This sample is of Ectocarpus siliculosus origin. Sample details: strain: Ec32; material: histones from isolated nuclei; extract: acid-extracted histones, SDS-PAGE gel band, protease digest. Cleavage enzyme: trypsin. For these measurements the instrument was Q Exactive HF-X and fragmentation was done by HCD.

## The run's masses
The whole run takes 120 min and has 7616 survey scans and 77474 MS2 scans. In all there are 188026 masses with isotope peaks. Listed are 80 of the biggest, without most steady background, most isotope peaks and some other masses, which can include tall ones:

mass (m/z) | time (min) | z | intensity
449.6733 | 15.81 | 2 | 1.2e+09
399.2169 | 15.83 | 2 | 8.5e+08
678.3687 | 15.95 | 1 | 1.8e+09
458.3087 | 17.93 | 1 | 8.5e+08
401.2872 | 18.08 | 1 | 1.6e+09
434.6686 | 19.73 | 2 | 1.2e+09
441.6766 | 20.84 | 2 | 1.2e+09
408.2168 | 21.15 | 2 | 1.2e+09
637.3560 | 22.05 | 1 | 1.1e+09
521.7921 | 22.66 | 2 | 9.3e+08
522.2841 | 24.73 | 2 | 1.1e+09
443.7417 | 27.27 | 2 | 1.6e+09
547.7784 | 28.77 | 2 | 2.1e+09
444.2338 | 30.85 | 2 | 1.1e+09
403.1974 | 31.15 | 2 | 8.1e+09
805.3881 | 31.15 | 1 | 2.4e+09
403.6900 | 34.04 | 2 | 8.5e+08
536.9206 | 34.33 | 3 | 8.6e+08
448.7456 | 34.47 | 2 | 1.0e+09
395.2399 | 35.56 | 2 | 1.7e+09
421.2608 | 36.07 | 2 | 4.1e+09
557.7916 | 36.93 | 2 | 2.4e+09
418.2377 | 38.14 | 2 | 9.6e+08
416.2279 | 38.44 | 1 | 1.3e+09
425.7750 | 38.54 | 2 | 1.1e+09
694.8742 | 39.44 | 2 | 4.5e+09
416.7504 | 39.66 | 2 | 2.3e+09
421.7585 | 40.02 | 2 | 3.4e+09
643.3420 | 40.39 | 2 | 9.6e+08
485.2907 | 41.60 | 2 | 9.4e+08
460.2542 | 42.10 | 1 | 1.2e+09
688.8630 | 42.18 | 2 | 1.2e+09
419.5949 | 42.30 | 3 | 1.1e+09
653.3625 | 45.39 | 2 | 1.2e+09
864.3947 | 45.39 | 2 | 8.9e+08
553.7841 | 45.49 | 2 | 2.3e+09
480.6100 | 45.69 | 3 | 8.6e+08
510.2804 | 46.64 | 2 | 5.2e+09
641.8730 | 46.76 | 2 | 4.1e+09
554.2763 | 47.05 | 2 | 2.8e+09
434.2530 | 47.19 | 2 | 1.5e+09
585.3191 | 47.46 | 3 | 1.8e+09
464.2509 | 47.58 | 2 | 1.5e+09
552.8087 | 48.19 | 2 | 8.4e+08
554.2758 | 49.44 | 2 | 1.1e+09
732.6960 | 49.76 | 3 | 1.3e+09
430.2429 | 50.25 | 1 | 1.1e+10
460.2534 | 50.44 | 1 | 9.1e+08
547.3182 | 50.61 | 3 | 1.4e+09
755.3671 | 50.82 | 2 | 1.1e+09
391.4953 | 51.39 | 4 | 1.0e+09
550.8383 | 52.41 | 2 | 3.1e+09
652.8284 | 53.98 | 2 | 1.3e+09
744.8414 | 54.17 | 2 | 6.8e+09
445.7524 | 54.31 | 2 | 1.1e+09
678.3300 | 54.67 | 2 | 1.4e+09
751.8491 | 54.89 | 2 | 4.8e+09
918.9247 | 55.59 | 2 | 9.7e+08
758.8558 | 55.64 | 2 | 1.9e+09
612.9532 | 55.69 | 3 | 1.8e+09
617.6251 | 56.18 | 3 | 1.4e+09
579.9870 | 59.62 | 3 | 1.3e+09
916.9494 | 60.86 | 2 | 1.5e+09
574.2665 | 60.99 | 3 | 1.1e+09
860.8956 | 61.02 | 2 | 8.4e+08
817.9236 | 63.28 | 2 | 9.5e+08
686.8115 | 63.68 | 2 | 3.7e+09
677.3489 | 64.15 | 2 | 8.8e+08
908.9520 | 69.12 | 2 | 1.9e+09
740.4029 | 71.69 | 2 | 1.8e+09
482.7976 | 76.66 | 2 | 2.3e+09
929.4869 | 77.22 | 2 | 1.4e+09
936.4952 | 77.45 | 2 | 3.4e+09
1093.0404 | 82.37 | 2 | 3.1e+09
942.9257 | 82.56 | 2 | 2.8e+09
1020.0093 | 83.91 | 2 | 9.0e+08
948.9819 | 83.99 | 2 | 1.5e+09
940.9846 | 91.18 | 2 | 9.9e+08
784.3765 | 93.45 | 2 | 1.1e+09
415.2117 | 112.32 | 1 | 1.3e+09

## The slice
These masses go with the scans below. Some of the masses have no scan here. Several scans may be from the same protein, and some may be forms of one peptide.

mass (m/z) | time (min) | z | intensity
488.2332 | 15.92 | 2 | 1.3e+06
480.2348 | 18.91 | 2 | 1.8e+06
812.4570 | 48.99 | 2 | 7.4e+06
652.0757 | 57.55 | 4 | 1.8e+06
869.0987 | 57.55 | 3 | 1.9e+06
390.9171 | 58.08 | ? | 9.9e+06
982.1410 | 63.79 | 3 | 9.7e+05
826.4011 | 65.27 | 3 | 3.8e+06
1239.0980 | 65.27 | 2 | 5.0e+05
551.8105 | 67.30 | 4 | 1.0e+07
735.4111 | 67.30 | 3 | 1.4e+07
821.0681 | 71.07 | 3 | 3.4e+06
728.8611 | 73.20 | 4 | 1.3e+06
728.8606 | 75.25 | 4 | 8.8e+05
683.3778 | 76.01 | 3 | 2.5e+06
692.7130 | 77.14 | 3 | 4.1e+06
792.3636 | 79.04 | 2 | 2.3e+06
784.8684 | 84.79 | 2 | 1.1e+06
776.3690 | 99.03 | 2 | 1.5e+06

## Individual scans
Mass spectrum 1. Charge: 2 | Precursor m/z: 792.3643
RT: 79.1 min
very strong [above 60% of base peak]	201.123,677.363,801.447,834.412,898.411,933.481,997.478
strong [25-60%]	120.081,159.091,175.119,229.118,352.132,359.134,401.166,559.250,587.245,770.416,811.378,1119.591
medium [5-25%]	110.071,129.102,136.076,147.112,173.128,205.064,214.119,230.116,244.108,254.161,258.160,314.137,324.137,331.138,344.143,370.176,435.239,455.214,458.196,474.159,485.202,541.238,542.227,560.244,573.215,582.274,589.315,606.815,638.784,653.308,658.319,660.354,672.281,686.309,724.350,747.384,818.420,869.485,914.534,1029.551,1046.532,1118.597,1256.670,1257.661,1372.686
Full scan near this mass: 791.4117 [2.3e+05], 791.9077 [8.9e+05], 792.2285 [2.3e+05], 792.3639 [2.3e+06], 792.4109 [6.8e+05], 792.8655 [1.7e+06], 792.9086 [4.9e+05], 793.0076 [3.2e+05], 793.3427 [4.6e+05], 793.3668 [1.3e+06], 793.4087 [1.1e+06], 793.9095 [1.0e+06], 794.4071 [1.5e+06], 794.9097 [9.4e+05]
Proposed sequence: DLDGWVSSAAM[Oxidation]LM[Oxidation]R
Estimated probability: 99%
Source protein: Glutaredoxin 2 (Esi_0256_0009, D7FTR2)
Annotated peaks: 159.091 imm W; 175.119 y1; 201.123 a2; 229.118 b2; 344.143 b3; 359.134 internal DGW; 401.166 b4; 435.239 y3; 559.250 a5; 582.274 y4; 587.245 b5; 589.315 y5-CH4SO; 653.308 y5; 658.319 a6; 660.354 y6-CH4SO; 686.309 b6; 724.350 y6; 747.384 y7-CH4SO; 811.378 y7; 834.412 y8-CH4SO; 898.411 y8; 933.481 y9-CH4SO; 997.478 y9

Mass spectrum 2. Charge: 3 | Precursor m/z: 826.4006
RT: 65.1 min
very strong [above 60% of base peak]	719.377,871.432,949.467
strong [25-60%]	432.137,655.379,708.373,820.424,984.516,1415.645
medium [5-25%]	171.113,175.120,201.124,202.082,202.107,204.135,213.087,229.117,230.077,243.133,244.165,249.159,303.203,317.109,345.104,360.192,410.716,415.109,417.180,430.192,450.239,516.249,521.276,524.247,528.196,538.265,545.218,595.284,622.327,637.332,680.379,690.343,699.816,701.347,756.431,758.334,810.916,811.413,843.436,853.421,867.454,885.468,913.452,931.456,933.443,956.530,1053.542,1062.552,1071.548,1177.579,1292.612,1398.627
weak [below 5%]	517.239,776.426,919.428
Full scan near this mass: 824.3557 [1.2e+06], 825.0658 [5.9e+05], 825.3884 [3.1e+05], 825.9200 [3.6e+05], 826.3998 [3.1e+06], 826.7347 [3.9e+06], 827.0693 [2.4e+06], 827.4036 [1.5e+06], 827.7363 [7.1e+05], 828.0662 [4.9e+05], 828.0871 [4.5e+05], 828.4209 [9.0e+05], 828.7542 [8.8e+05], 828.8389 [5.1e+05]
Proposed sequence: GITHDLAYLSNDDIETPTAM[Oxidation]VGK
Estimated probability: 99%
Source protein: Glutaredoxin 2 (Esi_0256_0009, D7FTR2)
Annotated peaks: 171.113 b2; 201.124 internal LS; 202.082 internal SN; 204.135 y2; 229.117 internal DL; 230.077 internal ND; 243.133 internal IE; 244.165 a3; 303.203 y3; 317.109 internal SND; 345.104 internal NDD; 360.192 y7^2+; 410.716 y8^2+; 417.180 internal PTAM[Oxidation]; 430.192 internal LSND; 432.137 internal SNDD; 450.239 y4; 516.249 internal PTAM[Oxidation]V; 521.276 y5; 524.247 b5; 622.327 y6; 637.332 b6; 655.379 y7-CH4SO; 699.816 b13-NH3^2+; 708.373 b7; 719.377 y7; 756.431 y8-CH4SO; 820.424 y8; 843.436 a8; 853.421 b8-H2O; 871.432 b8; 885.468 y9-CH4SO; 919.428 b17-H2O^2+; 931.456 y9-H2O; 949.467 y9; 984.516 b9; 1053.542 b10-H2O; 1062.552 y10; 1071.548 b10; 1177.579 y11; 1292.612 y12; 1398.627 b13-NH3; 1415.645 b13

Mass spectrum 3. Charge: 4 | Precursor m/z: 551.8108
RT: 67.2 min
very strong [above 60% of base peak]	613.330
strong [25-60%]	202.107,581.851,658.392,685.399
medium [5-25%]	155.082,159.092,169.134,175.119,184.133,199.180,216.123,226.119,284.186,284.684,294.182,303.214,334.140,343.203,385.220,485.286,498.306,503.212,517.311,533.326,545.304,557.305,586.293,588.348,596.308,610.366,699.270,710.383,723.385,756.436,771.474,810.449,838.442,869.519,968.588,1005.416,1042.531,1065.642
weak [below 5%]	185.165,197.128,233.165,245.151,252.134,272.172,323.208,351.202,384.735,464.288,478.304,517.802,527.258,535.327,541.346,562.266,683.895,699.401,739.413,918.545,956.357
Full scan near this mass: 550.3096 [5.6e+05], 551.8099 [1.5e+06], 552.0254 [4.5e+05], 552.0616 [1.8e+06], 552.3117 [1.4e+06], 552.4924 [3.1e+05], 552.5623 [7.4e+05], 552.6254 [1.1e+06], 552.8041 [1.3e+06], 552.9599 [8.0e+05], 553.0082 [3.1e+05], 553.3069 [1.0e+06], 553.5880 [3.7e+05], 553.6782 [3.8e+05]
Proposed sequence: RLDLDPQFGPPVLAPAVDRK
Estimated probability: 99%
Source protein: Glutaredoxin 2 (Esi_0256_0009, D7FTR2)
Annotated peaks: 155.082 internal GP; 169.134 internal PV-CO; 197.128 internal PV; 226.119 internal PQ; 252.134 internal GPP; 294.182 internal PPV; 303.214 y2; 343.203 y6^2+; 351.202 internal GPPV; 385.220 b3; 478.304 internal PPVLA; 498.306 b4; 517.311 y4; 527.258 internal PQFGP; 533.326 y10^2+; 581.851 y11^2+; 588.348 y5; 596.308 b5-NH3; 610.366 y12^2+; 613.330 b5; 683.895 y13^2+; 685.399 y6; 710.383 b6; 739.413 y7-NH3; 756.436 y7; 810.449 a7; 838.442 b7; 869.519 y8; 968.588 y9; 1042.531 b9; 1065.642 y10
Another precursor seems to contribute: ADFILEQIR, 2+, precursor 552.81. Ions: 175.119 y1; 334.140 b3; 545.304 y4; 658.392 y5; 771.474 y6; 918.545 y7

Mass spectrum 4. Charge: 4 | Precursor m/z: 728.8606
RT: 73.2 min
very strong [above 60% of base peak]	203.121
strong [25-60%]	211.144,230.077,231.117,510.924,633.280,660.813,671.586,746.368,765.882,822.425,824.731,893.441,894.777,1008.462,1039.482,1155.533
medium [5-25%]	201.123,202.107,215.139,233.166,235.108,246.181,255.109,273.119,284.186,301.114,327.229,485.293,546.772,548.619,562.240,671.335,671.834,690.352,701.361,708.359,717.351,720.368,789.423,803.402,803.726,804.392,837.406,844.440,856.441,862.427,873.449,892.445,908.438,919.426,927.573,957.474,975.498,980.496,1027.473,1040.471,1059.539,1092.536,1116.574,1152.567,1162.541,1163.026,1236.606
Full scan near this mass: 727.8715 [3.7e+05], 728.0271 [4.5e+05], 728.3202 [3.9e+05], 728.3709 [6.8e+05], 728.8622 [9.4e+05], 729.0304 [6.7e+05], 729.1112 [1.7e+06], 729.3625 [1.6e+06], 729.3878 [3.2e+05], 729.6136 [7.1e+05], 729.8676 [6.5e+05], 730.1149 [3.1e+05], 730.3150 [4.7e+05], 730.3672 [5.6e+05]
Proposed sequence: MVPILELGRPGSEDHEIMAESM[Oxidation]DIVK
Estimated probability: 90%
Source protein: Glutaredoxin 2 (Esi_0256_0009, D7FTR2)
Annotated peaks: 203.121 a2; 231.117 b2; 246.181 y2; 671.335 y24^4+; 671.586 y24^4+ iso1; 671.834 y24^4+ iso2; 690.352 y6-H2O; 708.359 y6; 824.731 y22^3+; 837.406 y7; 844.440 y8-CH4SO; 862.427 y23^3+; 894.777 y24^3+; 908.438 y8; 1039.482 y9; 1152.567 y10
Another precursor seems to contribute: GDGAFDFLAEEER, 2+, precursor 728.32. Ions: 230.077 b3; 301.114 b4; 633.280 y5; 746.368 y6; 893.441 y7; 1008.462 y8; 1155.533 y9

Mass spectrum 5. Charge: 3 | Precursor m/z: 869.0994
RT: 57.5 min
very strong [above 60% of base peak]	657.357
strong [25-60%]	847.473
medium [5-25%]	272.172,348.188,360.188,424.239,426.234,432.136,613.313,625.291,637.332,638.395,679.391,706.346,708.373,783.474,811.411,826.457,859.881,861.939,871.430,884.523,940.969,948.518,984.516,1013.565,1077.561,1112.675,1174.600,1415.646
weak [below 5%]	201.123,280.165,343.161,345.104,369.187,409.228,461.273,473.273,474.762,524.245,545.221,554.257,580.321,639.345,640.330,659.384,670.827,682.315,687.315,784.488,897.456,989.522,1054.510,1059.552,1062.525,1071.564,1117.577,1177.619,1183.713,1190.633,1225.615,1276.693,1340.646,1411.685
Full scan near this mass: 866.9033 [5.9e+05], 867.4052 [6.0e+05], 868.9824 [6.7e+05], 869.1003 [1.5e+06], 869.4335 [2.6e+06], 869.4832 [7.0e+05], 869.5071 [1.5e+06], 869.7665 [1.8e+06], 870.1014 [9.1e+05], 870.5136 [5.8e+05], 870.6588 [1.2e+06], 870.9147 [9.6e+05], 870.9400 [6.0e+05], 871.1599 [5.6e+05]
Against scan 2, this peptide measures about 128.10 Da heavier. Shared peaks include that scan's b5, b6, b7, b8, b9 and b13. Shifted by that mass, divided by the ion's charge: that scan's y7 to 847.473 (y8 here), y7^2+ to 424.239 (y8^2+ here), y8 to 948.518 (y9 here), y8^2+ to 474.762 (y9^2+ here), y9 to 1077.561 (y10 here).
Proposed sequence: GITHDLAYLSNDDIETPTAM[Oxidation]VGKK
Estimated probability: 90%
Source protein: Glutaredoxin 2 (Esi_0256_0009, D7FTR2)
Annotated peaks: 345.104 internal NDD; 424.239 y8^2+; 432.136 internal SNDD; 461.273 internal LAYL; 474.762 y9^2+; 524.245 b5; 637.332 b6; 708.373 b7; 783.474 y8-CH4SO; 847.473 y8; 871.430 b8; 884.523 y9-CH4SO; 948.518 y9; 984.516 b9; 1013.565 y10-CH4SO; 1059.552 y10-H2O; 1077.561 y10; 1415.646 b13

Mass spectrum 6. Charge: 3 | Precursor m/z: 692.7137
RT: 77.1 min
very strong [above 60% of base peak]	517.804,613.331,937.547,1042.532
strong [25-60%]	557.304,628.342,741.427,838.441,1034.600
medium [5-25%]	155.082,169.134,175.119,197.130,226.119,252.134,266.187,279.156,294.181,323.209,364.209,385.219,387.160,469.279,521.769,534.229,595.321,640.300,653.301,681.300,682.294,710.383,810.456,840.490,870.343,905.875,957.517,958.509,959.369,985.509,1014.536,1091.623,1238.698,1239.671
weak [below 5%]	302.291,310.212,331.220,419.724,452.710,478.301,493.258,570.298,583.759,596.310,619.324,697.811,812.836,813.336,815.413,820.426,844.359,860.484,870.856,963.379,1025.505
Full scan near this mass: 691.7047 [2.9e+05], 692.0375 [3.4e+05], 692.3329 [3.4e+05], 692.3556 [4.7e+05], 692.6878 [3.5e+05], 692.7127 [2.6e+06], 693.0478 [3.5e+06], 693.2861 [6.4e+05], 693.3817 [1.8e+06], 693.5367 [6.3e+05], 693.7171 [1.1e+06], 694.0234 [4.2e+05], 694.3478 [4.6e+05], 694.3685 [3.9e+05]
Against scan 3, the neutral mass is about 128.09 Da lighter. The peaks in common include scan 3's b3, b5, b6, b7 and b9. Moved by the same mass, divided by the ion's charge: that scan's y2 to 175.119 (y1 here), y6 to 557.304 (y5 here), y6^2+ to 279.156 (y5^2+ here), y7 to 628.342 (y6 here), y8 to 741.427 (y7 here).
Proposed sequence: RLDLDPQFGPPVLAPAVDR
Estimated probability: 99%
Source protein: Glutaredoxin 2 (Esi_0256_0009, D7FTR2)
Annotated peaks: 155.082 internal GP; 169.134 internal PV-CO; 175.119 y1; 197.130 internal PV; 226.119 internal PQ; 252.134 internal GPP; 279.156 y5^2+; 294.181 internal PPV; 310.212 internal PVL; 385.219 b3; 419.724 b7^2+; 469.279 y9^2+; 478.301 internal PPVLA; 493.258 b8^2+; 517.804 y10^2+; 521.769 b9^2+; 557.304 y5; 570.298 b10^2+; 595.321 b5-H2O; 596.310 b5-NH3; 613.331 b5; 628.342 y6; 710.383 b6; 741.427 y7; 820.426 b7-H2O; 838.441 b7; 840.490 y8; 937.547 y9; 957.517 a8; 985.509 b8; 1014.536 a9; 1025.505 b9-NH3; 1034.600 y10; 1042.532 b9; 1091.623 y11; 1238.698 y12

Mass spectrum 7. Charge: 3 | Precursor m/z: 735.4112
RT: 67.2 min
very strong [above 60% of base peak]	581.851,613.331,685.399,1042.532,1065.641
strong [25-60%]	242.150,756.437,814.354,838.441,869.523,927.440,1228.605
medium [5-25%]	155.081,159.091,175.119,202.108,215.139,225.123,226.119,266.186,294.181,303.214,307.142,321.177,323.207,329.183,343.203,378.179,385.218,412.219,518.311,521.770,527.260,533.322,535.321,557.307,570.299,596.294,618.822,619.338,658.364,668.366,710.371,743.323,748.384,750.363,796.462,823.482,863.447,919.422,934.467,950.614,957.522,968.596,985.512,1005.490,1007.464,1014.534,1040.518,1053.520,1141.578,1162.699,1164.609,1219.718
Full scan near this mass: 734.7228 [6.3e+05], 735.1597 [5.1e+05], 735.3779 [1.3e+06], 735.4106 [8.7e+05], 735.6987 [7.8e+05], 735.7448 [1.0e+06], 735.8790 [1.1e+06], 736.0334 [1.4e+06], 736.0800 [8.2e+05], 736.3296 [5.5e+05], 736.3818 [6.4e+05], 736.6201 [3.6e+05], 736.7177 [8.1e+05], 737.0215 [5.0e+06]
The same neutral mass as scan 3, at another charge and at about the same time. Recurring here: scan 3's y6, y6^2+, y7, y8, y9, y10, y10^2+ and y11^2+.
Proposed sequence: RLDLDPQFGPPVLAPAVDRK
Estimated probability: 99%
Source protein: Glutaredoxin 2 (Esi_0256_0009, D7FTR2)
Annotated peaks: 155.081 internal GP; 226.119 internal PQ; 294.181 internal PPV; 303.214 y2; 343.203 y6^2+; 385.218 b3; 521.770 b9^2+; 527.260 internal PQFGP; 533.322 y10^2+; 570.299 b10^2+; 581.851 y11^2+; 613.331 b5; 618.822 b11^2+; 685.399 y6; 756.437 y7; 838.441 b7; 869.523 y8; 957.522 a8; 968.596 y9; 985.512 b8; 1014.534 a9; 1042.532 b9; 1065.641 y10; 1162.699 y11; 1219.718 y12
Another precursor seems to contribute: LQSTLIAM[Oxidation]FAAC[Carbamidomethyl]K, 2+, precursor 735.38. Ions: 242.150 b2; 307.142 y2; 329.183 b3; 378.179 y3; 743.323 y6; 814.354 y7; 927.440 y8; 1141.578 y10; 1228.605 y11

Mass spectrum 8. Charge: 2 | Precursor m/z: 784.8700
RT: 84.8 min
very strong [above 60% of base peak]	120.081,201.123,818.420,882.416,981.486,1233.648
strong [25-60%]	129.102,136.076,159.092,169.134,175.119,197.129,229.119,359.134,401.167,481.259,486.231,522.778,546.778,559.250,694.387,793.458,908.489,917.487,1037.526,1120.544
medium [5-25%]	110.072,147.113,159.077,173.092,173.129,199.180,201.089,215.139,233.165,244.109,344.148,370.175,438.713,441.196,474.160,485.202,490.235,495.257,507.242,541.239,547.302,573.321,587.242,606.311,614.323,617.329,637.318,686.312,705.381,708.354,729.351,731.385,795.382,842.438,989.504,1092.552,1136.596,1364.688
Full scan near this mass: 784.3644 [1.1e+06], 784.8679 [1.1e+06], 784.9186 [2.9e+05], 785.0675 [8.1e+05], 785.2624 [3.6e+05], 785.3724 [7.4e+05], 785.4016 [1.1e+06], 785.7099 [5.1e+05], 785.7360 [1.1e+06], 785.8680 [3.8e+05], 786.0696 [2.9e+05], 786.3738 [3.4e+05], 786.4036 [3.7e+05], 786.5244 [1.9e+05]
Proposed sequence: DLDGWVSSAAM[Oxidation]LMR via the M+1 peak
Estimated probability: 60%
Next best: DLDGWVSSAAMLM[Oxidation]R via the M+1 peak - 35%
These differ only in where the modification sits.
Source protein: Glutaredoxin 2 (Esi_0256_0009, D7FTR2)
Annotated peaks (best match): 159.092 imm W; 175.119 y1; 201.123 a2; 229.119 b2; 344.148 b3; 359.134 internal DGW; 401.167 b4; 559.250 a5; 573.321 y5-CH4SO; 587.242 b5; 637.318 y5; 686.312 b6; 708.354 y6; 731.385 y7-CH4SO; 795.382 y7; 818.420 y8-CH4SO; 882.416 y8; 917.487 y9-CH4SO; 981.486 y9

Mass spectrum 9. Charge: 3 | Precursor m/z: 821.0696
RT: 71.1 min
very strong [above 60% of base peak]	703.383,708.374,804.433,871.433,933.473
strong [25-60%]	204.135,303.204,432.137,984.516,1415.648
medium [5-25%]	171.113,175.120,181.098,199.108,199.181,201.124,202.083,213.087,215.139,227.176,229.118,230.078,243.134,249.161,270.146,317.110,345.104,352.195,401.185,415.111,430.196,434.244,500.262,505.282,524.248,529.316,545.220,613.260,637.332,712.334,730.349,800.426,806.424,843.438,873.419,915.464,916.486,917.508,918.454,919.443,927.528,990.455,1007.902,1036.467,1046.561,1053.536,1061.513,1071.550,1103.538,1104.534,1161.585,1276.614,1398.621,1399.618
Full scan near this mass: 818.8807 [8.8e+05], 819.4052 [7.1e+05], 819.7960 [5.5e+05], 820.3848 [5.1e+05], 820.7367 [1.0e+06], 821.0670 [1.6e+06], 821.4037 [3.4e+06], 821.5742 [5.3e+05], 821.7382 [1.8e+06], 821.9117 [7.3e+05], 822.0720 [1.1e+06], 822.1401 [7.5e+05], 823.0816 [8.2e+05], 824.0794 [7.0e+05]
Compared with scan 2, this peptide measures about 15.99 Da lighter. The peaks in common include that scan's b6, b7, b8, b9, b10, b13, y2 and y3. Shifted by that mass, divided by the ion's charge: scan 2's y4 to 434.244, y5 to 505.282, y7 to 703.383, y7^2+ to 352.195, y8 to 804.433.
Proposed sequence: GITHDLAYLSNDDIETPTAMVGK
Estimated probability: 99%
Source protein: Glutaredoxin 2 (Esi_0256_0009, D7FTR2)
Annotated peaks: 171.113 b2; 181.098 internal TP-H2O; 199.108 internal TP; 201.124 internal LS; 202.083 internal SN; 204.135 y2; 215.139 internal IT; 229.118 internal DL; 230.078 internal ND; 243.134 internal IE; 270.146 internal PTA; 303.204 y3; 317.110 internal SND; 345.104 internal NDD; 352.195 y7^2+; 401.185 internal PTAM; 430.196 internal LSND; 432.137 internal SNDD; 434.244 y4; 505.282 y5; 524.248 b5; 637.332 b6; 703.383 y7; 708.374 b7; 730.349 y14-H2O^2+; 804.433 y8; 843.438 a8; 871.433 b8; 915.464 y9-H2O; 919.443 b17-H2O^2+; 933.473 y9; 984.516 b9; 1046.561 y10; 1053.536 b10-H2O; 1071.550 b10; 1161.585 y11; 1276.614 y12; 1398.621 b13-NH3; 1399.618 b13-NH3 iso1; 1415.648 b13

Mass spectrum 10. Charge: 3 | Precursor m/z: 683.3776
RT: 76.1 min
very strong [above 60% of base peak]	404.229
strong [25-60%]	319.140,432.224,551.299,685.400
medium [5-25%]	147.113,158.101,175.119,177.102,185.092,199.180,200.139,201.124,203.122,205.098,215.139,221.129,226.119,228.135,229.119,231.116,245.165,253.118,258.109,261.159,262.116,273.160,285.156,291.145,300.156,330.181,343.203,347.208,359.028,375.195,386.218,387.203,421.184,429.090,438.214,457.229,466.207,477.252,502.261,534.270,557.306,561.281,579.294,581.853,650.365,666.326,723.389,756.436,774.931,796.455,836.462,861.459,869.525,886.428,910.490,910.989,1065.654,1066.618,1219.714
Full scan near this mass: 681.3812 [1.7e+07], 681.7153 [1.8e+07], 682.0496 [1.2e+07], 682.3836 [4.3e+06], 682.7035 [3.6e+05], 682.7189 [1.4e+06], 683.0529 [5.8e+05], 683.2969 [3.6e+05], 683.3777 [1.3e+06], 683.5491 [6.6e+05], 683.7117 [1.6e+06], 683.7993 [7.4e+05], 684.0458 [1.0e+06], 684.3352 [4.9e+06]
Against scan 7, this peptide measures about 156.10 Da lighter. Shared peaks include scan 7's y6, y6^2+, y7, y8, y11^2+ and y12. Shifted by that mass: scan 7's b3 to 229.119 (b2 here), b5 to 457.229 (b4 here), b9 to 886.428 (b8 here), y2 to 147.113 (y1 here).
Proposed sequence: LDLDPQFGPPVLAPAVDRK
Estimated probability: 99%
Source protein: Glutaredoxin 2 (Esi_0256_0009, D7FTR2)
Annotated peaks: 147.113 y1; 201.124 a2; 229.119 b2; 343.203 y6^2+; 457.229 b4; 581.853 y11^2+; 685.400 y6; 756.436 y7; 796.455 y15^2+; 869.525 y8; 886.428 b8; 1219.714 y12

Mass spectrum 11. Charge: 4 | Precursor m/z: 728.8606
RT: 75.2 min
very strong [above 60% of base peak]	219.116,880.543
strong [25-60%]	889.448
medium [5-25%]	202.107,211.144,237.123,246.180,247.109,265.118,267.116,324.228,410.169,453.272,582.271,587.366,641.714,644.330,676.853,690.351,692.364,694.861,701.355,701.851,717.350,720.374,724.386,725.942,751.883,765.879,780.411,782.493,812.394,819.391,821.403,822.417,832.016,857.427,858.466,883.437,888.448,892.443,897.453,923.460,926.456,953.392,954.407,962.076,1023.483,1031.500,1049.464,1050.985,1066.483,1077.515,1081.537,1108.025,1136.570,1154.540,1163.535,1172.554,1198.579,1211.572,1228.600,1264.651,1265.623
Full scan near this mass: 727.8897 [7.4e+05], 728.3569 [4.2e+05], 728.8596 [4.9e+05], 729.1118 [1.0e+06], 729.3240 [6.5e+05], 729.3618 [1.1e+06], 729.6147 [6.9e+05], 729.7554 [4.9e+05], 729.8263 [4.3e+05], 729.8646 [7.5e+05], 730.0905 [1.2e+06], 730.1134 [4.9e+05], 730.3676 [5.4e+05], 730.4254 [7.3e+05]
Proposed sequence: M[Oxidation]VPILELGRPGSEDHEIMAESMDIVK
Estimated probability: 90%
Source protein: Glutaredoxin 2 (Esi_0256_0009, D7FTR2)
Annotated peaks: 211.144 internal PI; 219.116 a2; 246.180 y2; 247.109 b2; 324.228 internal PIL; 453.272 internal PILE; 692.364 y6; 701.851 y12^2+; 819.391 y22^3+; 821.403 y7; 889.448 y24^3+; 892.443 y8; 1023.483 y9; 1050.985 y19^2+; 1136.570 y10; 1154.540 b21^2+; 1163.535 y21-NH3^2+; 1211.572 b22-NH3^2+; 1228.600 y22^2+; 1265.623 y11

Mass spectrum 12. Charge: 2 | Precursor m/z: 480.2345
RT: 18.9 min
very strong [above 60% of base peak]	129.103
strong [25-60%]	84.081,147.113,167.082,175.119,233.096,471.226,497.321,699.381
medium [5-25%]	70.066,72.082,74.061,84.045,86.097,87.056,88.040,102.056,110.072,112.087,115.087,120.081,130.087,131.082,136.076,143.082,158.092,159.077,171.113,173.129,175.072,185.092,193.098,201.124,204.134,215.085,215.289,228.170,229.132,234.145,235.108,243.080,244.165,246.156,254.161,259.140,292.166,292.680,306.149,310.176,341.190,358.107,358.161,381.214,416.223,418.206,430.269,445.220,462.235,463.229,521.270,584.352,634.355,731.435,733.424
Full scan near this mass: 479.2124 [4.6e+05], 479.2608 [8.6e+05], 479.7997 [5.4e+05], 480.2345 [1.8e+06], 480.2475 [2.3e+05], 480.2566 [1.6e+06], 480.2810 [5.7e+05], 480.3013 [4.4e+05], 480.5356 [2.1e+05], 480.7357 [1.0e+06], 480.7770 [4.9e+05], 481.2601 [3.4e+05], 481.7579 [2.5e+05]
Proposed sequence: EMDSPRPK
Estimated probability: 99%
Source protein: Glutaredoxin 2 (Esi_0256_0009, D7FTR2)
Annotated peaks: 70.066 imm P; 84.045 imm E-H2O; 84.081 imm K-NH3; 88.040 imm D; 102.056 a1; 112.087 imm R-NH3; 129.103 y1-H2O; 130.087 y1-NH3; 147.113 y1; 233.096 a2; 243.080 b2-H2O; 244.165 y2; 292.680 y5^2+; 341.190 y6-H2O^2+; 358.107 b3-H2O; 471.226 prec-H2O^2+; 497.321 y4; 584.352 y5; 699.381 y6

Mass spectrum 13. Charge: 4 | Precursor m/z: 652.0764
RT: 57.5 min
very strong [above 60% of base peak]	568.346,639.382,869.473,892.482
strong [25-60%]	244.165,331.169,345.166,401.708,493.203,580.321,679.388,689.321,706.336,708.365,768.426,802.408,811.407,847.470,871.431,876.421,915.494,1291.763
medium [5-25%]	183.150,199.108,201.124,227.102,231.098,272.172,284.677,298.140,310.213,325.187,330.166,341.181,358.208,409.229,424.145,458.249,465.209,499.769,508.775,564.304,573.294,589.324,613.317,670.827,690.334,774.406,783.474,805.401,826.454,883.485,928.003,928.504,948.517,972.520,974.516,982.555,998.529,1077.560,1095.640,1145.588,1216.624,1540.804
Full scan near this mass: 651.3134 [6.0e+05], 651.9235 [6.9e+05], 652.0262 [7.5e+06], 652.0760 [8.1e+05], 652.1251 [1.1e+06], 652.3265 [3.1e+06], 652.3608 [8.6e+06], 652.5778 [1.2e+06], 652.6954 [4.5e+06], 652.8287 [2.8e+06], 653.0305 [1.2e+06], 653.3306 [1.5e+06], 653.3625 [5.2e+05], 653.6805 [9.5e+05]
The same neutral mass as scan 5, in a different charge state and at about the same time. Recurring here: that scan's b7, b8, y8, y9 and y10.
Proposed sequence: GITHDLAYLSNDDIETPTAM[Oxidation]VGKK
Estimated probability: 90%
Source protein: Glutaredoxin 2 (Esi_0256_0009, D7FTR2)
Annotated peaks: 244.165 a3; 325.187 y6^2+; 708.365 b7; 783.474 y8-CH4SO; 847.470 y8; 871.431 b8; 948.517 y9; 1077.560 y10
Another precursor seems to contribute: VAPEEHPVLLTEAPLNPK, 3+, precursor 652.03. Ions: 358.208 y3; 568.346 y5; 639.382 y6; 768.426 y7; 869.473 y8; 972.520 b9; 982.555 y9; 1095.640 y10; 1291.763 y12

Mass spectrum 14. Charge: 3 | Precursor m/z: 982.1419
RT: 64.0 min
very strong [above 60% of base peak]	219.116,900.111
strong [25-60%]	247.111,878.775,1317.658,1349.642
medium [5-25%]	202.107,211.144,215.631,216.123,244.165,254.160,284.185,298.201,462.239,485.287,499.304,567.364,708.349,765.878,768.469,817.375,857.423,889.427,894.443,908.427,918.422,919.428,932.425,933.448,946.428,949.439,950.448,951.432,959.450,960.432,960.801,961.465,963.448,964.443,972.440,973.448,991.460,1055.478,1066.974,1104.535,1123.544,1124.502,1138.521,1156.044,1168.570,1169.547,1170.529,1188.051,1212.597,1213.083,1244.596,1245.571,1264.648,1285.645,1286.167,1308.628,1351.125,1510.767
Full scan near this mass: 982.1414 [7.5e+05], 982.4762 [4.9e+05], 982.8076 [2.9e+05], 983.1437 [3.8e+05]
Proposed sequence: M[Oxidation]VPILELGRPGSEDHEIM[Dioxidation]AESMDIVK
Estimated probability: 15%
Next best: M[Oxidation]VPILELGRPGSEDHEIMAESM[Dioxidation]DIVK - 15%; something else - 70%
These differ only in where the modification sits.
Source protein: Glutaredoxin 2 (Esi_0256_0009, D7FTR2), if the peptide is right
Annotated peaks (best match): 219.116 a2; 247.111 b2; 900.111 y24^3+; 951.432 y17-H2O^2+; 960.432 y17^2+; 1055.478 y9; 1066.974 y19^2+; 1123.544 y20^2+; 1168.570 y10; 1170.529 b21^2+; 1188.051 y21^2+; 1244.596 y22^2+; 1349.642 y24^2+; 1510.767 b14

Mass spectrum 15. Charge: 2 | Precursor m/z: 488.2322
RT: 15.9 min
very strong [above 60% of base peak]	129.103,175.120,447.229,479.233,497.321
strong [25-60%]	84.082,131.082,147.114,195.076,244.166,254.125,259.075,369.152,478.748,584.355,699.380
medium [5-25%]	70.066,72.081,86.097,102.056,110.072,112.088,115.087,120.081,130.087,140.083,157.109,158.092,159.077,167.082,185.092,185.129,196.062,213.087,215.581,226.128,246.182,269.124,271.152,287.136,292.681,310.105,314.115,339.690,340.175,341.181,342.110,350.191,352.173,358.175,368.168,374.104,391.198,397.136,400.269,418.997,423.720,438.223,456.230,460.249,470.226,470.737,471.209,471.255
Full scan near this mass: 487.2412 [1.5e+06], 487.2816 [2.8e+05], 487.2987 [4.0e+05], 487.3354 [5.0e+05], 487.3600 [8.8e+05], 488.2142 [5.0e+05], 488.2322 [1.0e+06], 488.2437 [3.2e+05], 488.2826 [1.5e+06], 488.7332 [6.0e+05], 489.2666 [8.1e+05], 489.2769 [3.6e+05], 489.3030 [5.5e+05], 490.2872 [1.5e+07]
Compared with scan 12, the neutral mass is about 16.00 Da heavier. Shared peaks include scan 12's y1, y2, y4, y5, y5^2+ and y6.
Proposed sequence: EM[Oxidation]DSPRPK
Estimated probability: 99%
Source protein: Glutaredoxin 2 (Esi_0256_0009, D7FTR2)
Annotated peaks: 70.066 imm P; 84.082 imm K-NH3; 102.056 a1; 112.088 imm R-NH3; 129.103 y1-H2O; 130.087 y1-NH3; 147.114 y1; 213.087 b2-CH4SO; 244.166 y2; 259.075 b2-H2O; 292.681 y5^2+; 350.191 y6^2+; 374.104 b3-H2O; 400.269 y3; 479.233 prec-H2O^2+; 497.321 y4; 584.355 y5; 699.380 y6

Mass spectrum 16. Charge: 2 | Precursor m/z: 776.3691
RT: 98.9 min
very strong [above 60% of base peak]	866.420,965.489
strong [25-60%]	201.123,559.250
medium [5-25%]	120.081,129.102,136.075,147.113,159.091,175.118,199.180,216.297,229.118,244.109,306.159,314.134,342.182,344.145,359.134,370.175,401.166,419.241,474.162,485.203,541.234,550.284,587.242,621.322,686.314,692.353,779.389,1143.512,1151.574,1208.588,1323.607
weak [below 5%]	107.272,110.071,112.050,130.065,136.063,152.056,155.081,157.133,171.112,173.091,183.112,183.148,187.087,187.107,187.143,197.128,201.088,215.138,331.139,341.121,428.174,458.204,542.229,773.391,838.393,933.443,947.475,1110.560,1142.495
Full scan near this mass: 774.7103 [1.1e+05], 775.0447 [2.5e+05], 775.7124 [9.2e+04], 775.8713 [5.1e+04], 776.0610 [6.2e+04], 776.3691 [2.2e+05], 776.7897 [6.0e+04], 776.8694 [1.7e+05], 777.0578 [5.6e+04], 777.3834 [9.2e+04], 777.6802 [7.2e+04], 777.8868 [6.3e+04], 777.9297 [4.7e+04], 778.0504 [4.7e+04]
Relative to scan 1, the neutral mass is about 31.99 Da lighter. Shared peaks include that scan's b2, b3, b4, b5, b6 and y1. Shifted by that mass: scan 1's y4 to 550.284, y5 to 621.322, y6 to 692.353, y7 to 779.389, y8 to 866.420.
Proposed sequence: DLDGWVSSAAMLMR
Estimated probability: 99%
Source protein: Glutaredoxin 2 (Esi_0256_0009, D7FTR2)
Annotated peaks: 159.091 imm W; 175.118 y1; 187.107 internal VS; 201.123 a2; 229.118 b2; 244.109 internal GW; 306.159 y2; 344.145 b3; 359.134 internal DGW; 401.166 b4; 419.241 y3; 458.204 internal DGWV; 550.284 y4; 559.250 a5; 587.242 b5; 621.322 y5; 686.314 b6; 692.353 y6; 779.389 y7; 866.420 y8; 947.475 y9-H2O; 965.489 y9; 1151.574 y10; 1208.588 y11; 1323.607 y12

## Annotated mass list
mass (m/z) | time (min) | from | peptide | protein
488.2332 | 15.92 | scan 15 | EM[Oxidation]DSPRPK | Glutaredoxin 2 (D7FTR2)
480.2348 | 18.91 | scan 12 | EMDSPRPK | Glutaredoxin 2 (D7FTR2)
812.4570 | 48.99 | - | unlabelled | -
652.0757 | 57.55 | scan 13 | GITHDLAYLSNDDIETPTAM[Oxidation]VGKK | Glutaredoxin 2 (D7FTR2)
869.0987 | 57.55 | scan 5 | GITHDLAYLSNDDIETPTAM[Oxidation]VGKK | Glutaredoxin 2 (D7FTR2)
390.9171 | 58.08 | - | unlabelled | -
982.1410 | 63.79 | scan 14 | M[Oxidation]VPILELGRPGSEDHEIM[Dioxidation]AESMDIVK (only a guess) | Glutaredoxin 2 (D7FTR2), if the peptide is right
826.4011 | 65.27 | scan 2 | GITHDLAYLSNDDIETPTAM[Oxidation]VGK | Glutaredoxin 2 (D7FTR2)
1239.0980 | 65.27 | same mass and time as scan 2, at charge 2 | GITHDLAYLSNDDIETPTAM[Oxidation]VGK | Glutaredoxin 2 (D7FTR2)
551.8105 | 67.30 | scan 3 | RLDLDPQFGPPVLAPAVDRK | Glutaredoxin 2 (D7FTR2)
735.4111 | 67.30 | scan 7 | RLDLDPQFGPPVLAPAVDRK | Glutaredoxin 2 (D7FTR2)
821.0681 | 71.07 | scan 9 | GITHDLAYLSNDDIETPTAMVGK | Glutaredoxin 2 (D7FTR2)
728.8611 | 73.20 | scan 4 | MVPILELGRPGSEDHEIMAESM[Oxidation]DIVK | Glutaredoxin 2 (D7FTR2)
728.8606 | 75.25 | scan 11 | M[Oxidation]VPILELGRPGSEDHEIMAESMDIVK | Glutaredoxin 2 (D7FTR2)
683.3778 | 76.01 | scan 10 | LDLDPQFGPPVLAPAVDRK | Glutaredoxin 2 (D7FTR2)
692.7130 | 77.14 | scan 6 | RLDLDPQFGPPVLAPAVDR | Glutaredoxin 2 (D7FTR2)
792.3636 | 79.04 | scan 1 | DLDGWVSSAAM[Oxidation]LM[Oxidation]R | Glutaredoxin 2 (D7FTR2)
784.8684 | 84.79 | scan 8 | DLDGWVSSAAM[Oxidation]LMR via the M+1 peak (site uncertain) | Glutaredoxin 2 (D7FTR2)
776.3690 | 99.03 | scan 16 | DLDGWVSSAAMLMR | Glutaredoxin 2 (D7FTR2)

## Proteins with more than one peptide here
- Scans 1, 2, 3, 4, 5, 6, 7, 8, 9, 10, 11, 12, 13, 15 and 16: 8 peptides of Glutaredoxin 2 (Esi_0256_0009, D7FTR2). These scans cover residues 12-19 and 40-123 of its 243 residues. Scan 14 may belong here too.